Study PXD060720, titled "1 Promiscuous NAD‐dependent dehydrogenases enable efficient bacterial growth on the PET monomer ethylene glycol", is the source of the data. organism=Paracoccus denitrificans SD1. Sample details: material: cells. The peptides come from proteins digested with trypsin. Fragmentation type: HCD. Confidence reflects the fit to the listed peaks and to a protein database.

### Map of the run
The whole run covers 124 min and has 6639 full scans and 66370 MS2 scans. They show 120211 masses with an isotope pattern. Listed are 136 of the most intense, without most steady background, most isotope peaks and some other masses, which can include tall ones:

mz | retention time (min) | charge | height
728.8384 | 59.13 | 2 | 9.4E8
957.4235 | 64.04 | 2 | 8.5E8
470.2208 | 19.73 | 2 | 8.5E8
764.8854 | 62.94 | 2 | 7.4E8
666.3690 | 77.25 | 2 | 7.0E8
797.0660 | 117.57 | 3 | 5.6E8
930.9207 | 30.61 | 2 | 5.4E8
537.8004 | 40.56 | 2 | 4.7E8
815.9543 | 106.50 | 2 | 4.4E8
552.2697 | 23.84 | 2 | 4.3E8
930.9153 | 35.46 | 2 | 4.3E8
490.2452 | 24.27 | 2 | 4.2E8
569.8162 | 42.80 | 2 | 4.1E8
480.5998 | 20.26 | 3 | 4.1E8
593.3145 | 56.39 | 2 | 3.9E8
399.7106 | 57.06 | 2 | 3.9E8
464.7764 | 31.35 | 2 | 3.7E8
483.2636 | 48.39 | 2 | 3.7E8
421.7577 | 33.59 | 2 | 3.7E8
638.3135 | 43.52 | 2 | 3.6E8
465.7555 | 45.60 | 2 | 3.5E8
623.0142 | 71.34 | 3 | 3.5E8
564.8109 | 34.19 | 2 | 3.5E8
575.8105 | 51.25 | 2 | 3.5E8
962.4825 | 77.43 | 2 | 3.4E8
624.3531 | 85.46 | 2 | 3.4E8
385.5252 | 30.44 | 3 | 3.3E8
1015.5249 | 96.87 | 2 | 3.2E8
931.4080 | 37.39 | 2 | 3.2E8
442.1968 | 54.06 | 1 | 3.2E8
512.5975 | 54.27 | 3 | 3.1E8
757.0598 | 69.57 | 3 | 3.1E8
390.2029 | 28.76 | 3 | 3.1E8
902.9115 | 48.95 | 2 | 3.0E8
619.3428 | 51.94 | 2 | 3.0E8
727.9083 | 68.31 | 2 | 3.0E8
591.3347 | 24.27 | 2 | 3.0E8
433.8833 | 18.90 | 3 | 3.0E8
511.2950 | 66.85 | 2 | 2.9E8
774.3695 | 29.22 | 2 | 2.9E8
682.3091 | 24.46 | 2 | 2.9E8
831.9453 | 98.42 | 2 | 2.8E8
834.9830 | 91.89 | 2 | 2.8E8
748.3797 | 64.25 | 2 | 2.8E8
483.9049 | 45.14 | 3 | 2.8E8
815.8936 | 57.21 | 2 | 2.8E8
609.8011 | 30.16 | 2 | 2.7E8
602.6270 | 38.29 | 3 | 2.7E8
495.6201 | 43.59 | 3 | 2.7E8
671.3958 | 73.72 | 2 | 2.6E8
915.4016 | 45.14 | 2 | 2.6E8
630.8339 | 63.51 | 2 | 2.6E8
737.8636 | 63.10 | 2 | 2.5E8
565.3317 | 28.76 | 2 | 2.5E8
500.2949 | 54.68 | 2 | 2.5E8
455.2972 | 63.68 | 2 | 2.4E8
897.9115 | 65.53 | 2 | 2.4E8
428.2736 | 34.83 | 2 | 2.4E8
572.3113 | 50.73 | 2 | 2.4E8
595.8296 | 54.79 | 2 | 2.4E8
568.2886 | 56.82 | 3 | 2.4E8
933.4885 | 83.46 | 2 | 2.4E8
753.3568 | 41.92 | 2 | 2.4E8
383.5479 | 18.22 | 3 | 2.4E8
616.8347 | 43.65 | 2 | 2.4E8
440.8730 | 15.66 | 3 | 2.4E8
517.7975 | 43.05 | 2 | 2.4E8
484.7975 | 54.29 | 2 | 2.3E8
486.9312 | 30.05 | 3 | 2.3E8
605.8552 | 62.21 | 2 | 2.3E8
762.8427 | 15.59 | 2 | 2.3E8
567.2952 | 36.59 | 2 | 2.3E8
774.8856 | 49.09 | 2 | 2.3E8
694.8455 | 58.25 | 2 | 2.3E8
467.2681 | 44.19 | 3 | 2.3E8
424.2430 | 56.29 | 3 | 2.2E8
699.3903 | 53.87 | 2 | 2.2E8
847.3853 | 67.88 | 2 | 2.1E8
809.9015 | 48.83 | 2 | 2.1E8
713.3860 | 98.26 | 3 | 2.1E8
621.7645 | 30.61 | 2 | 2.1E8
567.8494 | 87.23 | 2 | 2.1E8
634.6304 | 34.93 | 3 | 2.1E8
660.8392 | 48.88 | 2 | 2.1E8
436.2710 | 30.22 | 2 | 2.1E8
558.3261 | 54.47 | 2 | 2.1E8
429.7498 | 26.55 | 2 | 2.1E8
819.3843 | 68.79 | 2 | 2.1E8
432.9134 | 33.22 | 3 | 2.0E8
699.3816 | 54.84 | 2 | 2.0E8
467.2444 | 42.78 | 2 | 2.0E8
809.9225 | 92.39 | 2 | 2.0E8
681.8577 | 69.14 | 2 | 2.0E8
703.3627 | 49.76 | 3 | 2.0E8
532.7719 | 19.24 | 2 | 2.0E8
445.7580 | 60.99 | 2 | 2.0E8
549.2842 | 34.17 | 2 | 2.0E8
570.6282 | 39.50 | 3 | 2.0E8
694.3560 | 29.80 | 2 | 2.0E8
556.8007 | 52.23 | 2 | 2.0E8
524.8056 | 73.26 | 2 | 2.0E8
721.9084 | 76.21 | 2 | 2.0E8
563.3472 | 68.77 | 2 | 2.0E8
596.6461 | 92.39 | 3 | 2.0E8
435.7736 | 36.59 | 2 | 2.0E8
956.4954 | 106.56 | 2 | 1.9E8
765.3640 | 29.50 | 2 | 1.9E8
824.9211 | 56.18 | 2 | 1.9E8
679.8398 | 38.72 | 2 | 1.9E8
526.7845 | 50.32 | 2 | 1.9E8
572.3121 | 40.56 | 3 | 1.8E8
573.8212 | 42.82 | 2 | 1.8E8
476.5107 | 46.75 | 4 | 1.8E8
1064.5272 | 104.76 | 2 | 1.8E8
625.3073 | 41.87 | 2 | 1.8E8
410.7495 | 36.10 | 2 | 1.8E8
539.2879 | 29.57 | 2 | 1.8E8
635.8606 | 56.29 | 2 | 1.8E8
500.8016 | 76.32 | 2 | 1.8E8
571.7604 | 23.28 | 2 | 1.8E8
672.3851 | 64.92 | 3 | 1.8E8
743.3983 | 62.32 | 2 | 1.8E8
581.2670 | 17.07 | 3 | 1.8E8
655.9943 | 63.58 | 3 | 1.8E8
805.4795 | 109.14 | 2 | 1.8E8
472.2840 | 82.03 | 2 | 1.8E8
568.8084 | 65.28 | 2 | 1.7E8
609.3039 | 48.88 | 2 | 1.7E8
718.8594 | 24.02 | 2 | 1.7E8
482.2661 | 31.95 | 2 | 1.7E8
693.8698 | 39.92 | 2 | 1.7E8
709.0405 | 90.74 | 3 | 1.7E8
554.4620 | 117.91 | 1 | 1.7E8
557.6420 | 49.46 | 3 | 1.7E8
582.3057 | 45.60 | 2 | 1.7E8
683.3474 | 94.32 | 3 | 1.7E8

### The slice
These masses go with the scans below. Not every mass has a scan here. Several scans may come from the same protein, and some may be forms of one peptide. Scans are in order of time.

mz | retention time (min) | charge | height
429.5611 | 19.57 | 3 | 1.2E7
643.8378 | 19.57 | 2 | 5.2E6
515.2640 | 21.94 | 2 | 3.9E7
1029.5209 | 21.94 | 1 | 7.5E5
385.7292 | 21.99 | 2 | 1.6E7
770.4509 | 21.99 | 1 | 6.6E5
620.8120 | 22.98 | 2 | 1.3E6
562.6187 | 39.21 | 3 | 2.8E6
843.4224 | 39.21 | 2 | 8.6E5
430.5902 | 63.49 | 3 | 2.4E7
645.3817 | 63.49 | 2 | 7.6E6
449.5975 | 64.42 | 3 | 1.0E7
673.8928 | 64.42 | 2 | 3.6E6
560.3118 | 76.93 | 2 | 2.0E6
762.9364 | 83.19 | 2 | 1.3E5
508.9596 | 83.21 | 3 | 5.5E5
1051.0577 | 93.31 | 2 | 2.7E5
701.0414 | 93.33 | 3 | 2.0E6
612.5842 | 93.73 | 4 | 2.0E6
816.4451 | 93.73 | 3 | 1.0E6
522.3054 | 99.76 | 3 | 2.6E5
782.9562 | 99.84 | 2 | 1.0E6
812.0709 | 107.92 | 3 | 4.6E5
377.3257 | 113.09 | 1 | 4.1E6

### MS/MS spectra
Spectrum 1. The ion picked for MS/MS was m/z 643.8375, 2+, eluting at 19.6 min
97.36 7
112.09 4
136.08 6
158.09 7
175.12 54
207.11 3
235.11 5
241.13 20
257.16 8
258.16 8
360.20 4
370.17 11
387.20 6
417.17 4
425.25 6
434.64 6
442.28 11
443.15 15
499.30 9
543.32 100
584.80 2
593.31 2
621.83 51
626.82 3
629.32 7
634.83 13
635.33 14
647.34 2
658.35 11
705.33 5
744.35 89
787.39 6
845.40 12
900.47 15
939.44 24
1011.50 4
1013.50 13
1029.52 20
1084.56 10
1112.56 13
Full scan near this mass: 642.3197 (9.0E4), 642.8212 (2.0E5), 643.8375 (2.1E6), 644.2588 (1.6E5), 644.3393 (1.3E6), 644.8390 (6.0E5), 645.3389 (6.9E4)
Labelled peaks: y1 = 175.12; y4 = 442.28; y5 = 543.32; y6 = 658.35; y7 = 787.39; y8 = 900.47; y9 = 1029.52; y10^2+ = 593.31; b2 = 258.16; b3 = 387.20; b5 = 629.32; b6 = 744.35; b7 = 845.40; b9 = 1013.50; b10 = 1112.56; y1-17 = 158.09; y2-17 = 257.16; y4-17 = 425.25; y9-18 = 1011.50; y10-17^2+ = 584.80; b2-17 = 241.13; b3-17 = 370.17; a10 = 1084.56; prec-18^2+ = 634.83; prec-17^2+ = 635.33; imm R-17 = 112.09
Proposed peptides:
#1 TRELEDTPAVR | 99%
From: Large ribosomal subunit protein uL30 (rpmD, A1B045)

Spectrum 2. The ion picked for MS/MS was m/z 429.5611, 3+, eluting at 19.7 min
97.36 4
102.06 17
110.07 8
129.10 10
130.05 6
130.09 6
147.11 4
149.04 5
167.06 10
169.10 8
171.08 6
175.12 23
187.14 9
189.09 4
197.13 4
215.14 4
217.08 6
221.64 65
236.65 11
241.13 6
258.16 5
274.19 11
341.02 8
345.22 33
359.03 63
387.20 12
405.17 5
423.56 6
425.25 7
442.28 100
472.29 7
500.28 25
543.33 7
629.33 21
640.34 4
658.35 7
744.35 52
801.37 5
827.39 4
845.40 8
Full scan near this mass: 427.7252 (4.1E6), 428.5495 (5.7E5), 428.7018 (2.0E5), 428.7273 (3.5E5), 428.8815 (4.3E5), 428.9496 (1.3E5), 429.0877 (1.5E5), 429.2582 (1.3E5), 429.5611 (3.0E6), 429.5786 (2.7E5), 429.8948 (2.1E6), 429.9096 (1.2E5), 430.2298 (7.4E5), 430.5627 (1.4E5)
The same neutral mass as scan 1, at another charge and at about the same time. The peaks in common include that scan's b3, b5, b6, b7, y1, y4, y5 and y6.
Labelled peaks: y1 = 175.12; y2 = 274.19; y3 = 345.22; y4 = 442.28; y4^2+ = 221.64; y5 = 543.33; y6 = 658.35; b2 = 258.16; b3 = 387.20; b4 = 500.28; b5 = 629.33; b6 = 744.35; b7 = 845.40; y4-17 = 425.25; y6-18 = 640.34; b2-17 = 241.13; b7-18 = 827.39; a4 = 472.29; prec-18^3+ = 423.56; int(PA) = 169.10; int(DT-28) = 189.09; int(DT) = 217.08; imm E = 102.06
Proposed peptides:
#1 TRELEDTPAVR | 99%
From: Large ribosomal subunit protein uL30 (rpmD, A1B045)

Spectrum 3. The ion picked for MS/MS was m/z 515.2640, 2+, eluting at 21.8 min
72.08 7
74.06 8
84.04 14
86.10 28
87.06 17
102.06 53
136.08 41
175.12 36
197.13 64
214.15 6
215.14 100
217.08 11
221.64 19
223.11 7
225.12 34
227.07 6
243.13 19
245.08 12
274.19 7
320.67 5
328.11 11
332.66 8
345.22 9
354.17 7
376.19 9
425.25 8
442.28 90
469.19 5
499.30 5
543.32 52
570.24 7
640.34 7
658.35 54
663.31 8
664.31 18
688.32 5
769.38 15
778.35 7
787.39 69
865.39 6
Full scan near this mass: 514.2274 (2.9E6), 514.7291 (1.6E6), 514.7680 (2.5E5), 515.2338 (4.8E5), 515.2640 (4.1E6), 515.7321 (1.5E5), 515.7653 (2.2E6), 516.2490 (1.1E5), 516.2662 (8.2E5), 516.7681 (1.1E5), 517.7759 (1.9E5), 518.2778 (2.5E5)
Relative to scan 1, this peptide measures about 257.15 Da lighter. Shared peaks include scan 1's y1, y4, y5, y6 and y7.
Labelled peaks: y1 = 175.12; y2 = 274.19; y3 = 345.22; y4 = 442.28; y4^2+ = 221.64; y5 = 543.32; y6 = 658.35; y7 = 787.39; b2 = 243.13; y4-17 = 425.25; y6-18 = 640.34; y6-18^2+ = 320.67; y7-18 = 769.38; b2-18 = 225.12; b3-18 = 354.17; b4-18 = 469.19; b5-18 = 570.24; a1 = 102.06; a2 = 215.14; int(DT) = 217.08; int(ED-18) = 227.07; int(ED) = 245.08; imm V = 72.08; imm T = 74.06; imm E-18 = 84.04; imm L/I = 86.10
Proposed peptides:
#1 ELEDTPAVR | 99%
From: Large ribosomal subunit protein uL30 (rpmD, A1B045)

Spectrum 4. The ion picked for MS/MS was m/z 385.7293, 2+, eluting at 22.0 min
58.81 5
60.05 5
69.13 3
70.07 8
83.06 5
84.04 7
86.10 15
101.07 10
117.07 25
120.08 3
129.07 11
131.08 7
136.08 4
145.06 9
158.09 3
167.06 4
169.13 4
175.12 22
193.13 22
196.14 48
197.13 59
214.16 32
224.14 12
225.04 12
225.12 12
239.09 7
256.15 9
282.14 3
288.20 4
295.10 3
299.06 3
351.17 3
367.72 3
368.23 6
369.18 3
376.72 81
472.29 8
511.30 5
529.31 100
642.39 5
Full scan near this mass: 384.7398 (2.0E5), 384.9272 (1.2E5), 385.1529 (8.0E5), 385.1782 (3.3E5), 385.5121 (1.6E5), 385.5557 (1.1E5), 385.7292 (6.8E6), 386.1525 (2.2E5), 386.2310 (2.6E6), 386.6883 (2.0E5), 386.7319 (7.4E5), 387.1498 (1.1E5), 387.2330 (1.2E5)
Labelled peaks: y1 = 175.12; y2 = 288.20; y4 = 472.29; y5 = 529.31; y6 = 642.39; y1-17 = 158.09; y3-17 = 368.23; y5-18 = 511.30; y5-18^2+ = 256.15; b2-18 = 224.14; b2-17 = 225.12; b3-17 = 282.14; b4-17 = 369.18; a1 = 101.07; a2 = 214.16; prec-18^2+ = 376.72; int(GS-28) = 117.07; int(GS) = 145.06; imm S = 60.05; imm P = 70.07; imm Q-17 = 84.04; imm L/I = 86.10
Proposed peptides:
#1 QIGSPIR | 99%
From: Large ribosomal subunit protein uL30 (rpmD, A1B045)

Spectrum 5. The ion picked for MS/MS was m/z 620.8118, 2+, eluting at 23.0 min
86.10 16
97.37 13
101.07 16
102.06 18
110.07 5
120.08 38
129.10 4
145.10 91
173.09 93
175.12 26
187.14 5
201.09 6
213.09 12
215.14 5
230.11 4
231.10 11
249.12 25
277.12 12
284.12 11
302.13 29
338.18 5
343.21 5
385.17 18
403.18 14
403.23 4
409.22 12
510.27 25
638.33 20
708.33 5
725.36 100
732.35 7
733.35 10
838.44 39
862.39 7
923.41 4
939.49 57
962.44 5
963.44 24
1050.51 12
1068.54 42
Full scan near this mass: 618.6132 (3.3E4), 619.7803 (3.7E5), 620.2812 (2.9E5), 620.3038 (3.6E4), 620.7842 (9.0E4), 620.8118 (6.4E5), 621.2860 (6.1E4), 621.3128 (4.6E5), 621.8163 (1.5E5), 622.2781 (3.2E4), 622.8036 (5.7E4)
Labelled peaks: y1 = 175.12; y2 = 338.18; y3 = 409.22; y4 = 510.27; y5 = 638.33; y6 = 725.36; y7 = 838.44; y8 = 939.49; y9 = 1068.54; b2 = 173.09; b3 = 302.13; b4 = 403.18; y6-17 = 708.33; y9-18 = 1050.51; b3-18 = 284.12; b4-18 = 385.17; a2 = 145.10; int(TL-28) = 187.14; int(AE) = 201.09; int(ET-18) = 213.09; int(TL) = 215.14; int(QT) = 230.11; int(ET) = 231.10; imm L/I = 86.10; imm Q = 101.07; imm E = 102.06
Proposed peptides:
#1 TAETLSQTAYR | 99%
From: Transcriptional regulator, GntR family (Pden_3435, A1B7L2)

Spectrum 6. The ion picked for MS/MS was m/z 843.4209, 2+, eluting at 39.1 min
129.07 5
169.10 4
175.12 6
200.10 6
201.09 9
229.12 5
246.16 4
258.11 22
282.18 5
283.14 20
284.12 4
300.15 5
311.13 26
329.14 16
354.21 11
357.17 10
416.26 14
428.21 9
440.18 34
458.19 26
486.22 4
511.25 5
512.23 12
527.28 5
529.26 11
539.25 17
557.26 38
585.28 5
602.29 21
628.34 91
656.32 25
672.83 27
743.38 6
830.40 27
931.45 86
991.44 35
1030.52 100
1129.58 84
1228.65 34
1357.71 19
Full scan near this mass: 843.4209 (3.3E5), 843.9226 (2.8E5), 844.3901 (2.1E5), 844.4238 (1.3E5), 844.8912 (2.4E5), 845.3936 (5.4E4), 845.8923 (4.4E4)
Labelled peaks: y1 = 175.12; y2 = 246.16; y4 = 416.26; y6 = 628.34; y8 = 830.40; y9 = 931.45; y10 = 1030.52; y11 = 1129.58; y12 = 1228.65; b2 = 201.09; b3 = 258.11; b4 = 329.14; b5 = 458.19; b6 = 557.26; b7 = 656.32; b4-18 = 311.13; b5-18 = 440.18; b6-18 = 539.25; a6 = 529.26; int(AG) = 129.07; int(AGA) = 200.10; int(EV) = 229.12; int(PDA) = 284.12; int(AEV) = 300.15; int(GAEV) = 357.17
Proposed peptides:
#1 EAGAEVVVTSDPDAVAR | 99%
From: Imidazole glycerol phosphate synthase subunit HisH (hisH, A1B385)

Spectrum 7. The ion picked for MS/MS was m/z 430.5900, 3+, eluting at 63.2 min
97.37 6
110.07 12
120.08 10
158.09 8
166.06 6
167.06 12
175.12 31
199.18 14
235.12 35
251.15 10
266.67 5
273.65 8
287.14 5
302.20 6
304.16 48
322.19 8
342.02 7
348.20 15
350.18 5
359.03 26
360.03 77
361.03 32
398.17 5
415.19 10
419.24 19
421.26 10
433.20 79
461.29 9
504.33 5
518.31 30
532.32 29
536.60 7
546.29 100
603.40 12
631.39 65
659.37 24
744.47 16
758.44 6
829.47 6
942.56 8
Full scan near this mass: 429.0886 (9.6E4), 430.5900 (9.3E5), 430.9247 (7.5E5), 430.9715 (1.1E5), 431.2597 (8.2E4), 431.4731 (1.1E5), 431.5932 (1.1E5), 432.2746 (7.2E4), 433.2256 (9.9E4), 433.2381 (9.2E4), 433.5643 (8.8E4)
Labelled peaks: y1 = 175.12; y2 = 304.16; y3 = 433.20; y4 = 546.29; y4^2+ = 273.65; y5 = 659.37; y6 = 758.44; y7 = 829.47; y8 = 942.56; b3 = 348.20; b4 = 461.29; b5 = 532.32; b5^2+ = 266.67; b6 = 631.39; b7 = 744.47; y1-17 = 158.09; y2-17 = 287.14; y3-18 = 415.19; a5 = 504.33; a6 = 603.40; int(PH) = 235.12; int(HL) = 251.15; int(HLA) = 322.19; int(PHLA) = 419.24; int(HLAV) = 421.26; int(PHLAV) = 518.31; imm H = 110.07
Proposed peptides:
#1 IPHLAVIIEER | 99%
From: Large ribosomal subunit protein uL30 (rpmD, A1B045)

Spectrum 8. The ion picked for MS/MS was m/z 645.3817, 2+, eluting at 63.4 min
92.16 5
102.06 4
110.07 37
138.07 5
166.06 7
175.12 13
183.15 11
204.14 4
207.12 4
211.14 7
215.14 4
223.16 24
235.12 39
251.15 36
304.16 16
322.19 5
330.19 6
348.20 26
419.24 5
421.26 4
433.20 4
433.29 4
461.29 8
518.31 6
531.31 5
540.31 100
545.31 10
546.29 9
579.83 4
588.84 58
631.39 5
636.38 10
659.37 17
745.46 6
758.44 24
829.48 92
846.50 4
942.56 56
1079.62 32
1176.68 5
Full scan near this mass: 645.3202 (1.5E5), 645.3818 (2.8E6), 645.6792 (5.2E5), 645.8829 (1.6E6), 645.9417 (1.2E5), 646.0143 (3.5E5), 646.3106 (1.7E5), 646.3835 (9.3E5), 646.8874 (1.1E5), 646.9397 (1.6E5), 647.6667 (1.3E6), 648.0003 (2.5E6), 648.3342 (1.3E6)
The same neutral mass as scan 7, in a different charge state and at about the same time. Shared peaks include that scan's y1, y2, y3, y4, y5, y6, y7 and y8.
Labelled peaks: y1 = 175.12; y2 = 304.16; y3 = 433.20; y4 = 546.29; y5 = 659.37; y5^2+ = 330.19; y6 = 758.44; y7 = 829.48; y8 = 942.56; y9 = 1079.62; y9^2+ = 540.31; y10 = 1176.68; y10^2+ = 588.84; b2 = 211.14; b3 = 348.20; b4 = 461.29; b6 = 631.39; y9-18^2+ = 531.31; y10-18^2+ = 579.83; a2 = 183.15; a4 = 433.29; prec-18^2+ = 636.38; int(PH-28) = 207.12; int(HL-28) = 223.16; int(PH) = 235.12; int(HL) = 251.15; int(HLA) = 322.19; int(PHLA) = 419.24; int(HLAV) = 421.26; int(PHLAV) = 518.31; imm E = 102.06; imm H = 110.07
Proposed peptides:
#1 IPHLAVIIEER | 99%
From: Large ribosomal subunit protein uL30 (rpmD, A1B045)

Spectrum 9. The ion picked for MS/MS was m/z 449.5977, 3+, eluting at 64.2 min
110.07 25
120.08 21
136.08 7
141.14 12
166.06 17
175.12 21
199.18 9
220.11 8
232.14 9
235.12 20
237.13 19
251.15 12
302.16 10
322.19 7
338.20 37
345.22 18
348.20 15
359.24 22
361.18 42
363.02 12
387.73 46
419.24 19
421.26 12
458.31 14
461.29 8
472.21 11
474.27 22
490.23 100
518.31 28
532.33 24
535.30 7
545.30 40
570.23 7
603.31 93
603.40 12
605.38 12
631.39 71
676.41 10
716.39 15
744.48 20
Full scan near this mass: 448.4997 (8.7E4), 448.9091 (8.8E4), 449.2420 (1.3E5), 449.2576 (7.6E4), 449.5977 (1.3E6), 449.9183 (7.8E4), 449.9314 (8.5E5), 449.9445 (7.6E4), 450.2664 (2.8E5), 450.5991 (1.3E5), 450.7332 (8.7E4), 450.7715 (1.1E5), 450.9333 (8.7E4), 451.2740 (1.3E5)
Relative to scan 8, this peptide measures about 57.02 Da heavier. Recurring here: that scan's b3, b4 and b6. Moved by the same mass: scan 8's y1 to 232.14 (y2 here), y2 to 361.18 (y3 here), y3 to 490.23 (y4 here), y4 to 603.31 (y5 here), y5 to 716.39 (y6 here).
Labelled peaks: y2 = 232.14; y3 = 361.18; y4 = 490.23; y5 = 603.31; y5^2+ = 302.16; y6 = 716.39; b3 = 348.20; b4 = 461.29; b5 = 532.33; b6 = 631.39; b7 = 744.48; y4-18 = 472.21; a6 = 603.40; int(PH) = 235.12; int(HL) = 251.15; int(HLA) = 322.19; int(PHLA) = 419.24; int(HLAV) = 421.26; int(PHLAV) = 518.31; imm H = 110.07
Proposed peptides:
#1 IPHLAVIIEERG | 99%
From: Large ribosomal subunit protein uL30 (rpmD, A1B045)
Probably mixed in: HMAETVAFLVAR [z=3] - y1 = 175.12; y3 = 345.22; y4 = 458.31; b5 = 570.23; y6 = 676.41

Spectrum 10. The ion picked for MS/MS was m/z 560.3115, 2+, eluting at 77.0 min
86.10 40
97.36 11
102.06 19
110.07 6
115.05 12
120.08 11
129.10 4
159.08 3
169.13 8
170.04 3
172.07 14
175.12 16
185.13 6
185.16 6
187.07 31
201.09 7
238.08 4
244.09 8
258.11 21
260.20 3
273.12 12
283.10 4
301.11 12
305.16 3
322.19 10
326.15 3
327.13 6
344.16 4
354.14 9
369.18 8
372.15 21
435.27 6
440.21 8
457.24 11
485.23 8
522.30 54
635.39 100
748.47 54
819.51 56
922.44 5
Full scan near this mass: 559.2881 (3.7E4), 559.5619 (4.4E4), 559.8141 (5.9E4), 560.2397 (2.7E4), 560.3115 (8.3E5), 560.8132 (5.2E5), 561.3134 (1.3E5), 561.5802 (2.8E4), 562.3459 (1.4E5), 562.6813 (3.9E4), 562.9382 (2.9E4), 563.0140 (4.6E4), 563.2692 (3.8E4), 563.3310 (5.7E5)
Labelled peaks: y1 = 175.12; y2 = 322.19; y3 = 435.27; y4 = 522.30; y5 = 635.39; y6 = 748.47; y7 = 819.51; b2 = 115.05; b3 = 172.07; b4 = 301.11; b5 = 372.15; b6 = 485.23; y2-17 = 305.16; b4-18 = 283.10; b5-18 = 354.14; a4 = 273.12; a5 = 344.16; a6 = 457.24; int(GE-28) = 159.08; int(AI) = 185.13; int(GE) = 187.07; int(EA) = 201.09; int(GGE) = 244.09; int(GEA) = 258.11; imm L/I = 86.10; imm E = 102.06; imm F = 120.08
Proposed peptides:
#1 GGGEAIISIFR | 99%
From: Ureidoglycolate hydrolase (Pden_2103, A1B3V1)

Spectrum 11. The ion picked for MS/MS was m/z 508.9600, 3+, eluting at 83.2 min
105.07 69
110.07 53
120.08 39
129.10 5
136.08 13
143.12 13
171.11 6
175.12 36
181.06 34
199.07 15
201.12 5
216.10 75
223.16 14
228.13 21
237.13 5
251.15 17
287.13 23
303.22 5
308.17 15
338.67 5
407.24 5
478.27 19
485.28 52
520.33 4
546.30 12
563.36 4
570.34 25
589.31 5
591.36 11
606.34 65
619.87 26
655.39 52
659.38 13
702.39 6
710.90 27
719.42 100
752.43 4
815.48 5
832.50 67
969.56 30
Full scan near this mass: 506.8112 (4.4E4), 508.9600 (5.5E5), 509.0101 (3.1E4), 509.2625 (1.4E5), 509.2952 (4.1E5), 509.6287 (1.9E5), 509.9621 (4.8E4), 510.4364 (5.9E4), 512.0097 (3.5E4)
Labelled peaks: y1 = 175.12; y5 = 606.34; y6 = 719.42; y7 = 832.50; y8 = 969.56; y8^2+ = 485.28; y10^2+ = 570.34; y11^2+ = 619.87; y12^2+ = 655.39; b2 = 216.10; b3 = 287.13; y5-17 = 589.31; y6-17 = 702.39; y7-17 = 815.48; y13-17^2+ = 710.90; b2-17 = 199.07; b7-17^2+ = 338.67; int(AV-28) = 143.12; int(AV) = 171.11; int(LH-28) = 223.16; int(AVG) = 228.13; int(LH) = 251.15; int(GLH) = 308.17; int(VGLH) = 407.24; imm H = 110.07; imm F = 120.08
Proposed peptides:
#1 SQAVGLHIIGNFLR | 99%
From: Imidazole glycerol phosphate synthase subunit HisH (hisH, A1B385)

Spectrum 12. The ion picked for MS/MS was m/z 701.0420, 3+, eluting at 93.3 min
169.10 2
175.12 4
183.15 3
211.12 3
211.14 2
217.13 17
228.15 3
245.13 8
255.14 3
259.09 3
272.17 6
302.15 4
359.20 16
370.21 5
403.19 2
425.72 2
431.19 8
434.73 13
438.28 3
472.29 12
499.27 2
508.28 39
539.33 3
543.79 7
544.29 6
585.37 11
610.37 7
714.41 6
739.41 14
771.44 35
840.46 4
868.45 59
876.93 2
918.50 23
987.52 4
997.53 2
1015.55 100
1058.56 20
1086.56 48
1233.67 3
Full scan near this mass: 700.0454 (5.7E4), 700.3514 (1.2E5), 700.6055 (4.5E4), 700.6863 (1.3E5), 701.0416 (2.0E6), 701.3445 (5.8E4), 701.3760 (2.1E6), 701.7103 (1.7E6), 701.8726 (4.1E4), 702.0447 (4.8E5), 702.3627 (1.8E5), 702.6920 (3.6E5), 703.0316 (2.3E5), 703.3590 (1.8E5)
Labelled peaks: y1 = 175.12; y2 = 272.17; y3 = 359.20; y4 = 472.29; y5 = 585.37; y6 = 714.41; y7 = 771.44; y8 = 918.50; y9 = 1015.55; y9^2+ = 508.28; b2 = 228.15; b4 = 438.28; b5 = 539.33; b6 = 610.37; b7 = 739.41; b7^2+ = 370.21; b8 = 868.45; b8^2+ = 434.73; b10 = 1086.56; y2-17 = 255.14; b2-17 = 211.12; b8-18^2+ = 425.72; a8 = 840.46; a10 = 1058.56; int(AP) = 169.10; int(PI-28) = 183.15; int(PI) = 211.14; int(PF-28) = 217.13; int(PF) = 245.13; int(EE) = 259.09; int(PFG) = 302.15; int(PFGE) = 431.19
Proposed peptides:
#1 ARPITAEEFAPFGELLSPR | 99%
From: Ureidoglycolate hydrolase (Pden_2103, A1B3V1)

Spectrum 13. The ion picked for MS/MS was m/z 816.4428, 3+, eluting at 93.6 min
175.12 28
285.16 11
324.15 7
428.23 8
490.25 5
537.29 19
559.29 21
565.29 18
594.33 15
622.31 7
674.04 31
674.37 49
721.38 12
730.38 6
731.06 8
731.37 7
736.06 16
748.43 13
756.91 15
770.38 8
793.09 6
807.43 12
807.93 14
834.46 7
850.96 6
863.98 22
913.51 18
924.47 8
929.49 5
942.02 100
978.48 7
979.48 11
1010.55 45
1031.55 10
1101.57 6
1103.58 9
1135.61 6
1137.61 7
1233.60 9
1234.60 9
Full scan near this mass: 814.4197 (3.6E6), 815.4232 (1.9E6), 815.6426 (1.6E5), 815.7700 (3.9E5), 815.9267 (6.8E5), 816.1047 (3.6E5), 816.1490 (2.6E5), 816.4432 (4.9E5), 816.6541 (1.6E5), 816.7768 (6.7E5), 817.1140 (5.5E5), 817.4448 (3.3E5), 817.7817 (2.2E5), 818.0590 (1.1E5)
Labelled peaks: y1 = 175.12; y6 = 748.43; y9 = 1031.55; y10^2+ = 594.33; y13^2+ = 756.91; y14^2+ = 807.43; y15^2+ = 863.98; y16^2+ = 913.51; y17^2+ = 942.02; y18^2+ = 1010.55; y19^2+ = 1103.58; y19^3+ = 736.06; b4 = 428.23; b5 = 565.29; b6 = 622.31; b7 = 721.38; b8 = 834.46; a5 = 537.29; int(WH) = 324.15; y14^2+ iso1 = 807.93
Proposed peptides:
#1 AGIWHGVLTPLDRPADFLVVDR | 99%
From: Ureidoglycolate hydrolase (Pden_2103, A1B3V1)

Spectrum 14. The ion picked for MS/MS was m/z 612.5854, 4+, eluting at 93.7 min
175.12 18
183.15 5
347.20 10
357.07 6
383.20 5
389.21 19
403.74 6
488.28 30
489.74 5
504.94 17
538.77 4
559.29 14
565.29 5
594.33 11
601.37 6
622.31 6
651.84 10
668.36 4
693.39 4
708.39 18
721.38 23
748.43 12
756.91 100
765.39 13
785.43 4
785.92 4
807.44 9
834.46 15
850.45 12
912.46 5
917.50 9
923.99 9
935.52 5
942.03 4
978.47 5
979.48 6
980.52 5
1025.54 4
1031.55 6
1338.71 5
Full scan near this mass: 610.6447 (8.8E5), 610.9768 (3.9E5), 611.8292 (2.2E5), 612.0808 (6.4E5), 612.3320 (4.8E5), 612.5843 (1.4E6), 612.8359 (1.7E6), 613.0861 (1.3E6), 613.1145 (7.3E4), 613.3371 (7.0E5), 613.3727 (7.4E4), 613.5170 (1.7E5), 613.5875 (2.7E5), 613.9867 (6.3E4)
The same neutral mass as scan 13, at another charge and at about the same time. Recurring here: scan 13's b8, y1, y6, y9, y10^2+, y13^2+, y14^2+ and y17^2+.
Labelled peaks: y1 = 175.12; y3 = 389.21; y4 = 488.28; y5 = 601.37; y6 = 748.43; y9 = 1031.55; y10^2+ = 594.33; y11^2+ = 651.84; y12^2+ = 708.39; y13^2+ = 756.91; y13^3+ = 504.94; y14^2+ = 807.44; y17^2+ = 942.03; b5 = 565.29; b6 = 622.31; b7 = 721.38; b8 = 834.46; b16^2+ = 850.45; b17^2+ = 923.99; b18^2+ = 980.52; b9-18 = 917.50; a7 = 693.39
Proposed peptides:
#1 AGIWHGVLTPLDRPADFLVVDR | 99%
From: Ureidoglycolate hydrolase (Pden_2103, A1B3V1)

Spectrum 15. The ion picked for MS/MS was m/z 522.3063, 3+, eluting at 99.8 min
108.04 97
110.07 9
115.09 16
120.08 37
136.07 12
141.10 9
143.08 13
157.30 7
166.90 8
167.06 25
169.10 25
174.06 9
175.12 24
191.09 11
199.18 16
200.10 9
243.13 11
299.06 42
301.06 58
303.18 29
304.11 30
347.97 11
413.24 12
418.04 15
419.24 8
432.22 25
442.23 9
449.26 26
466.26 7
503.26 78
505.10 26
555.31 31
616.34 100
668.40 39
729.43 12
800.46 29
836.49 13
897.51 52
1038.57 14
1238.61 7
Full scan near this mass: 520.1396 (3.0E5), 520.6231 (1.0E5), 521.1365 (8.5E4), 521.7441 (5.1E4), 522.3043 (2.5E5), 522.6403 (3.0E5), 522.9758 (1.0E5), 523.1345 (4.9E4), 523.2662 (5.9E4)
Labelled peaks: y1 = 175.12; y2 = 303.18; y3 = 432.22; y4 = 503.26; y5 = 616.34; y6 = 729.43; y7 = 800.46; y8 = 897.51; y8^2+ = 449.26; b2 = 143.08; b3 = 200.10; b5 = 442.23; b6 = 555.31; b7 = 668.40; b9 = 836.49; a2 = 115.09; int(PA-28) = 141.10; int(PA) = 169.10; int(LE) = 243.13; int(GLEL) = 413.24
Proposed peptides:
#1 AAGLELLPAILAEQR | 99%
From: Transcriptional regulator, GntR family (Pden_3435, A1B7L2)

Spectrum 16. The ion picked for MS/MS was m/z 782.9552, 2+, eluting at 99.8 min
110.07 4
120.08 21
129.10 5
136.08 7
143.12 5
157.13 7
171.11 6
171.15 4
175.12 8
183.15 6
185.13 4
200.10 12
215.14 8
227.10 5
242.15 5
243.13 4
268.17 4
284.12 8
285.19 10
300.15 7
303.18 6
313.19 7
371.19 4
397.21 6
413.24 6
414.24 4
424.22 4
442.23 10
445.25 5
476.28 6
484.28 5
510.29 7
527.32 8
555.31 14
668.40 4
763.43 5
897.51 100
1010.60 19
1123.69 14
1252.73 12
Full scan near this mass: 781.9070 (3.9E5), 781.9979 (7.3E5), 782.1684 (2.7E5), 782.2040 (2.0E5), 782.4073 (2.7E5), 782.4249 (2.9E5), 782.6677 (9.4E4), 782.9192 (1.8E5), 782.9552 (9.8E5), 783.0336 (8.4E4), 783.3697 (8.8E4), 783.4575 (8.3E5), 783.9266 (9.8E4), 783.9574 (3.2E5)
Same neutral mass as scan 15, in a different charge state and at about the same time. The peaks in common include scan 15's b3, b5, b6, b7, y1, y2 and y8.
Labelled peaks: y1 = 175.12; y2 = 303.18; y8 = 897.51; y9 = 1010.60; y10 = 1123.69; y11 = 1252.73; b3 = 200.10; b4 = 313.19; b5 = 442.23; b6 = 555.31; b7 = 668.40; b5-18 = 424.22; a4 = 285.19; a5 = 414.24; a6 = 527.32; int(GL-28) = 143.12; int(AI-28) = 157.13; int(GL) = 171.11; int(AI) = 185.13; int(LE-28) = 215.14; int(AGL) = 242.15; int(LE) = 243.13; int(GLE) = 300.15; int(GLEL) = 413.24
Proposed peptides:
#1 AAGLELLPAILAEQR | 99%
From: Transcriptional regulator, GntR family (Pden_3435, A1B7L2)

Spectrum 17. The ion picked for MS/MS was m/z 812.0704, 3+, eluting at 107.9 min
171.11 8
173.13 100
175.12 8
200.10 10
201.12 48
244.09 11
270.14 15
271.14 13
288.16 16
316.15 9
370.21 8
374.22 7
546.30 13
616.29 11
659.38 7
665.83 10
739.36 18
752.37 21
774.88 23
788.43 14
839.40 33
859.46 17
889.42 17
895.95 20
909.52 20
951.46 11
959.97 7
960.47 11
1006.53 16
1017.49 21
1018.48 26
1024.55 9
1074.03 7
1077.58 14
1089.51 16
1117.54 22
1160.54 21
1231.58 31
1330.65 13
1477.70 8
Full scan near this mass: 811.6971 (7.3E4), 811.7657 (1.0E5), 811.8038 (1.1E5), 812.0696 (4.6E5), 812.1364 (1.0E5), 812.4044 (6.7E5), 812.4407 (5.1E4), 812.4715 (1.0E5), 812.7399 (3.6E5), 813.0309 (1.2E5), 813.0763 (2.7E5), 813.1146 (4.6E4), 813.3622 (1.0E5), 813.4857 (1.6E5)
Labelled peaks: y1 = 175.12; y4 = 374.22; y8 = 752.37; y9 = 889.42; y10 = 1018.48; y11 = 1089.51; y12 = 1160.54; y13 = 1231.58; y13^2+ = 616.29; y14 = 1330.65; y14^2+ = 665.83; y15 = 1477.70; y15^2+ = 739.36; y16^2+ = 774.88; y17^2+ = 839.40; y18^2+ = 895.95; y19^2+ = 959.97; y20^2+ = 1017.49; y21^2+ = 1074.03; y22^2+ = 1117.54; b2 = 201.12; b3 = 288.16; y19-17^2+ = 951.46; b3-18 = 270.14; a2 = 173.13; int(VA) = 171.11; int(DQ) = 244.09; int(SLD) = 316.15; y19^2+ iso1 = 960.47
Proposed peptides:
#1 TVSLDQLEAFVAAAEHGSFSAAGR | 99%
From: Transcriptional regulator, LysR family (Pden_0302, A1AYS2)
Probably mixed in: AQAVIDFTAPAATVAFAELTAQAR [z=3] - b2 = 200.10; b3 = 271.14; b4 = 370.21; y5 = 546.30; y6 = 659.38; y7 = 788.43; y8 = 859.46; y9 = 1006.53

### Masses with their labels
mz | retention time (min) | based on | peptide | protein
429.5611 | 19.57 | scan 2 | TRELEDTPAVR | rpmD
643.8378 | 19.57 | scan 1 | TRELEDTPAVR | rpmD
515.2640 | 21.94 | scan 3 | ELEDTPAVR | rpmD
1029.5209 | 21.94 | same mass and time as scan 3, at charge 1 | ELEDTPAVR | rpmD
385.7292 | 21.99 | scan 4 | QIGSPIR | rpmD
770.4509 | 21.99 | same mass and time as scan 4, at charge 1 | QIGSPIR | rpmD
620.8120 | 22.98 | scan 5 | TAETLSQTAYR | Transcriptional regulator, GntR family (A1B7L2)
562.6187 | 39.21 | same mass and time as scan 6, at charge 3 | EAGAEVVVTSDPDAVAR | hisH
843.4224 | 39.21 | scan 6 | EAGAEVVVTSDPDAVAR | hisH
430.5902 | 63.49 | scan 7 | IPHLAVIIEER | rpmD
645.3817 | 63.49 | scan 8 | IPHLAVIIEER | rpmD
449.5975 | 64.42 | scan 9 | IPHLAVIIEERG | rpmD
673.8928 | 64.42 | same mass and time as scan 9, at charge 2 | IPHLAVIIEERG | rpmD
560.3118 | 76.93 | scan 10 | GGGEAIISIFR | Ureidoglycolate hydrolase (A1B3V1)
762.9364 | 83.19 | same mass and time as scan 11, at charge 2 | SQAVGLHIIGNFLR | hisH
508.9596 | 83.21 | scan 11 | SQAVGLHIIGNFLR | hisH
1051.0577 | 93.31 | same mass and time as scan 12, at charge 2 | ARPITAEEFAPFGELLSPR | Ureidoglycolate hydrolase (A1B3V1)
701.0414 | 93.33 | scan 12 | ARPITAEEFAPFGELLSPR | Ureidoglycolate hydrolase (A1B3V1)
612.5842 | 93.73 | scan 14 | AGIWHGVLTPLDRPADFLVVDR | Ureidoglycolate hydrolase (A1B3V1)
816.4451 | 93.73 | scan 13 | AGIWHGVLTPLDRPADFLVVDR | Ureidoglycolate hydrolase (A1B3V1)
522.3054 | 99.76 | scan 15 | AAGLELLPAILAEQR | Transcriptional regulator, GntR family (A1B7L2)
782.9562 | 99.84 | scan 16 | AAGLELLPAILAEQR | Transcriptional regulator, GntR family (A1B7L2)
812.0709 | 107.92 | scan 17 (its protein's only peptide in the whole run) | TVSLDQLEAFVAAAEHGSFSAAGR | Transcriptional regulator, LysR family (A1AYS2) (rests on one peptide)
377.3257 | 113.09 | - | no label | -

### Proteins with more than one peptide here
- Scans 1, 2, 3, 4, 7, 8 and 9: 5 peptides of Large ribosomal subunit protein uL30 (rpmD, A1B045). These scans cover residues 9-15, 35-45 and 51-62 of its 62 residues.
- Scans 5, 15 and 16: 2 peptides of Transcriptional regulator, GntR family (Pden_3435, A1B7L2). These scans cover residues 2-12 and 138-152 of its 211 residues.
- Scans 6 and 11: 2 peptides of Imidazole glycerol phosphate synthase subunit HisH (hisH, A1B385). These scans cover residues 26-42 and 193-206 of its 209 residues.
- Scans 10, 12, 13 and 14: 3 peptides of Ureidoglycolate hydrolase (Pden_2103, A1B3V1). These scans cover residues 6-24, 48-58 and 119-140 of its 159 residues.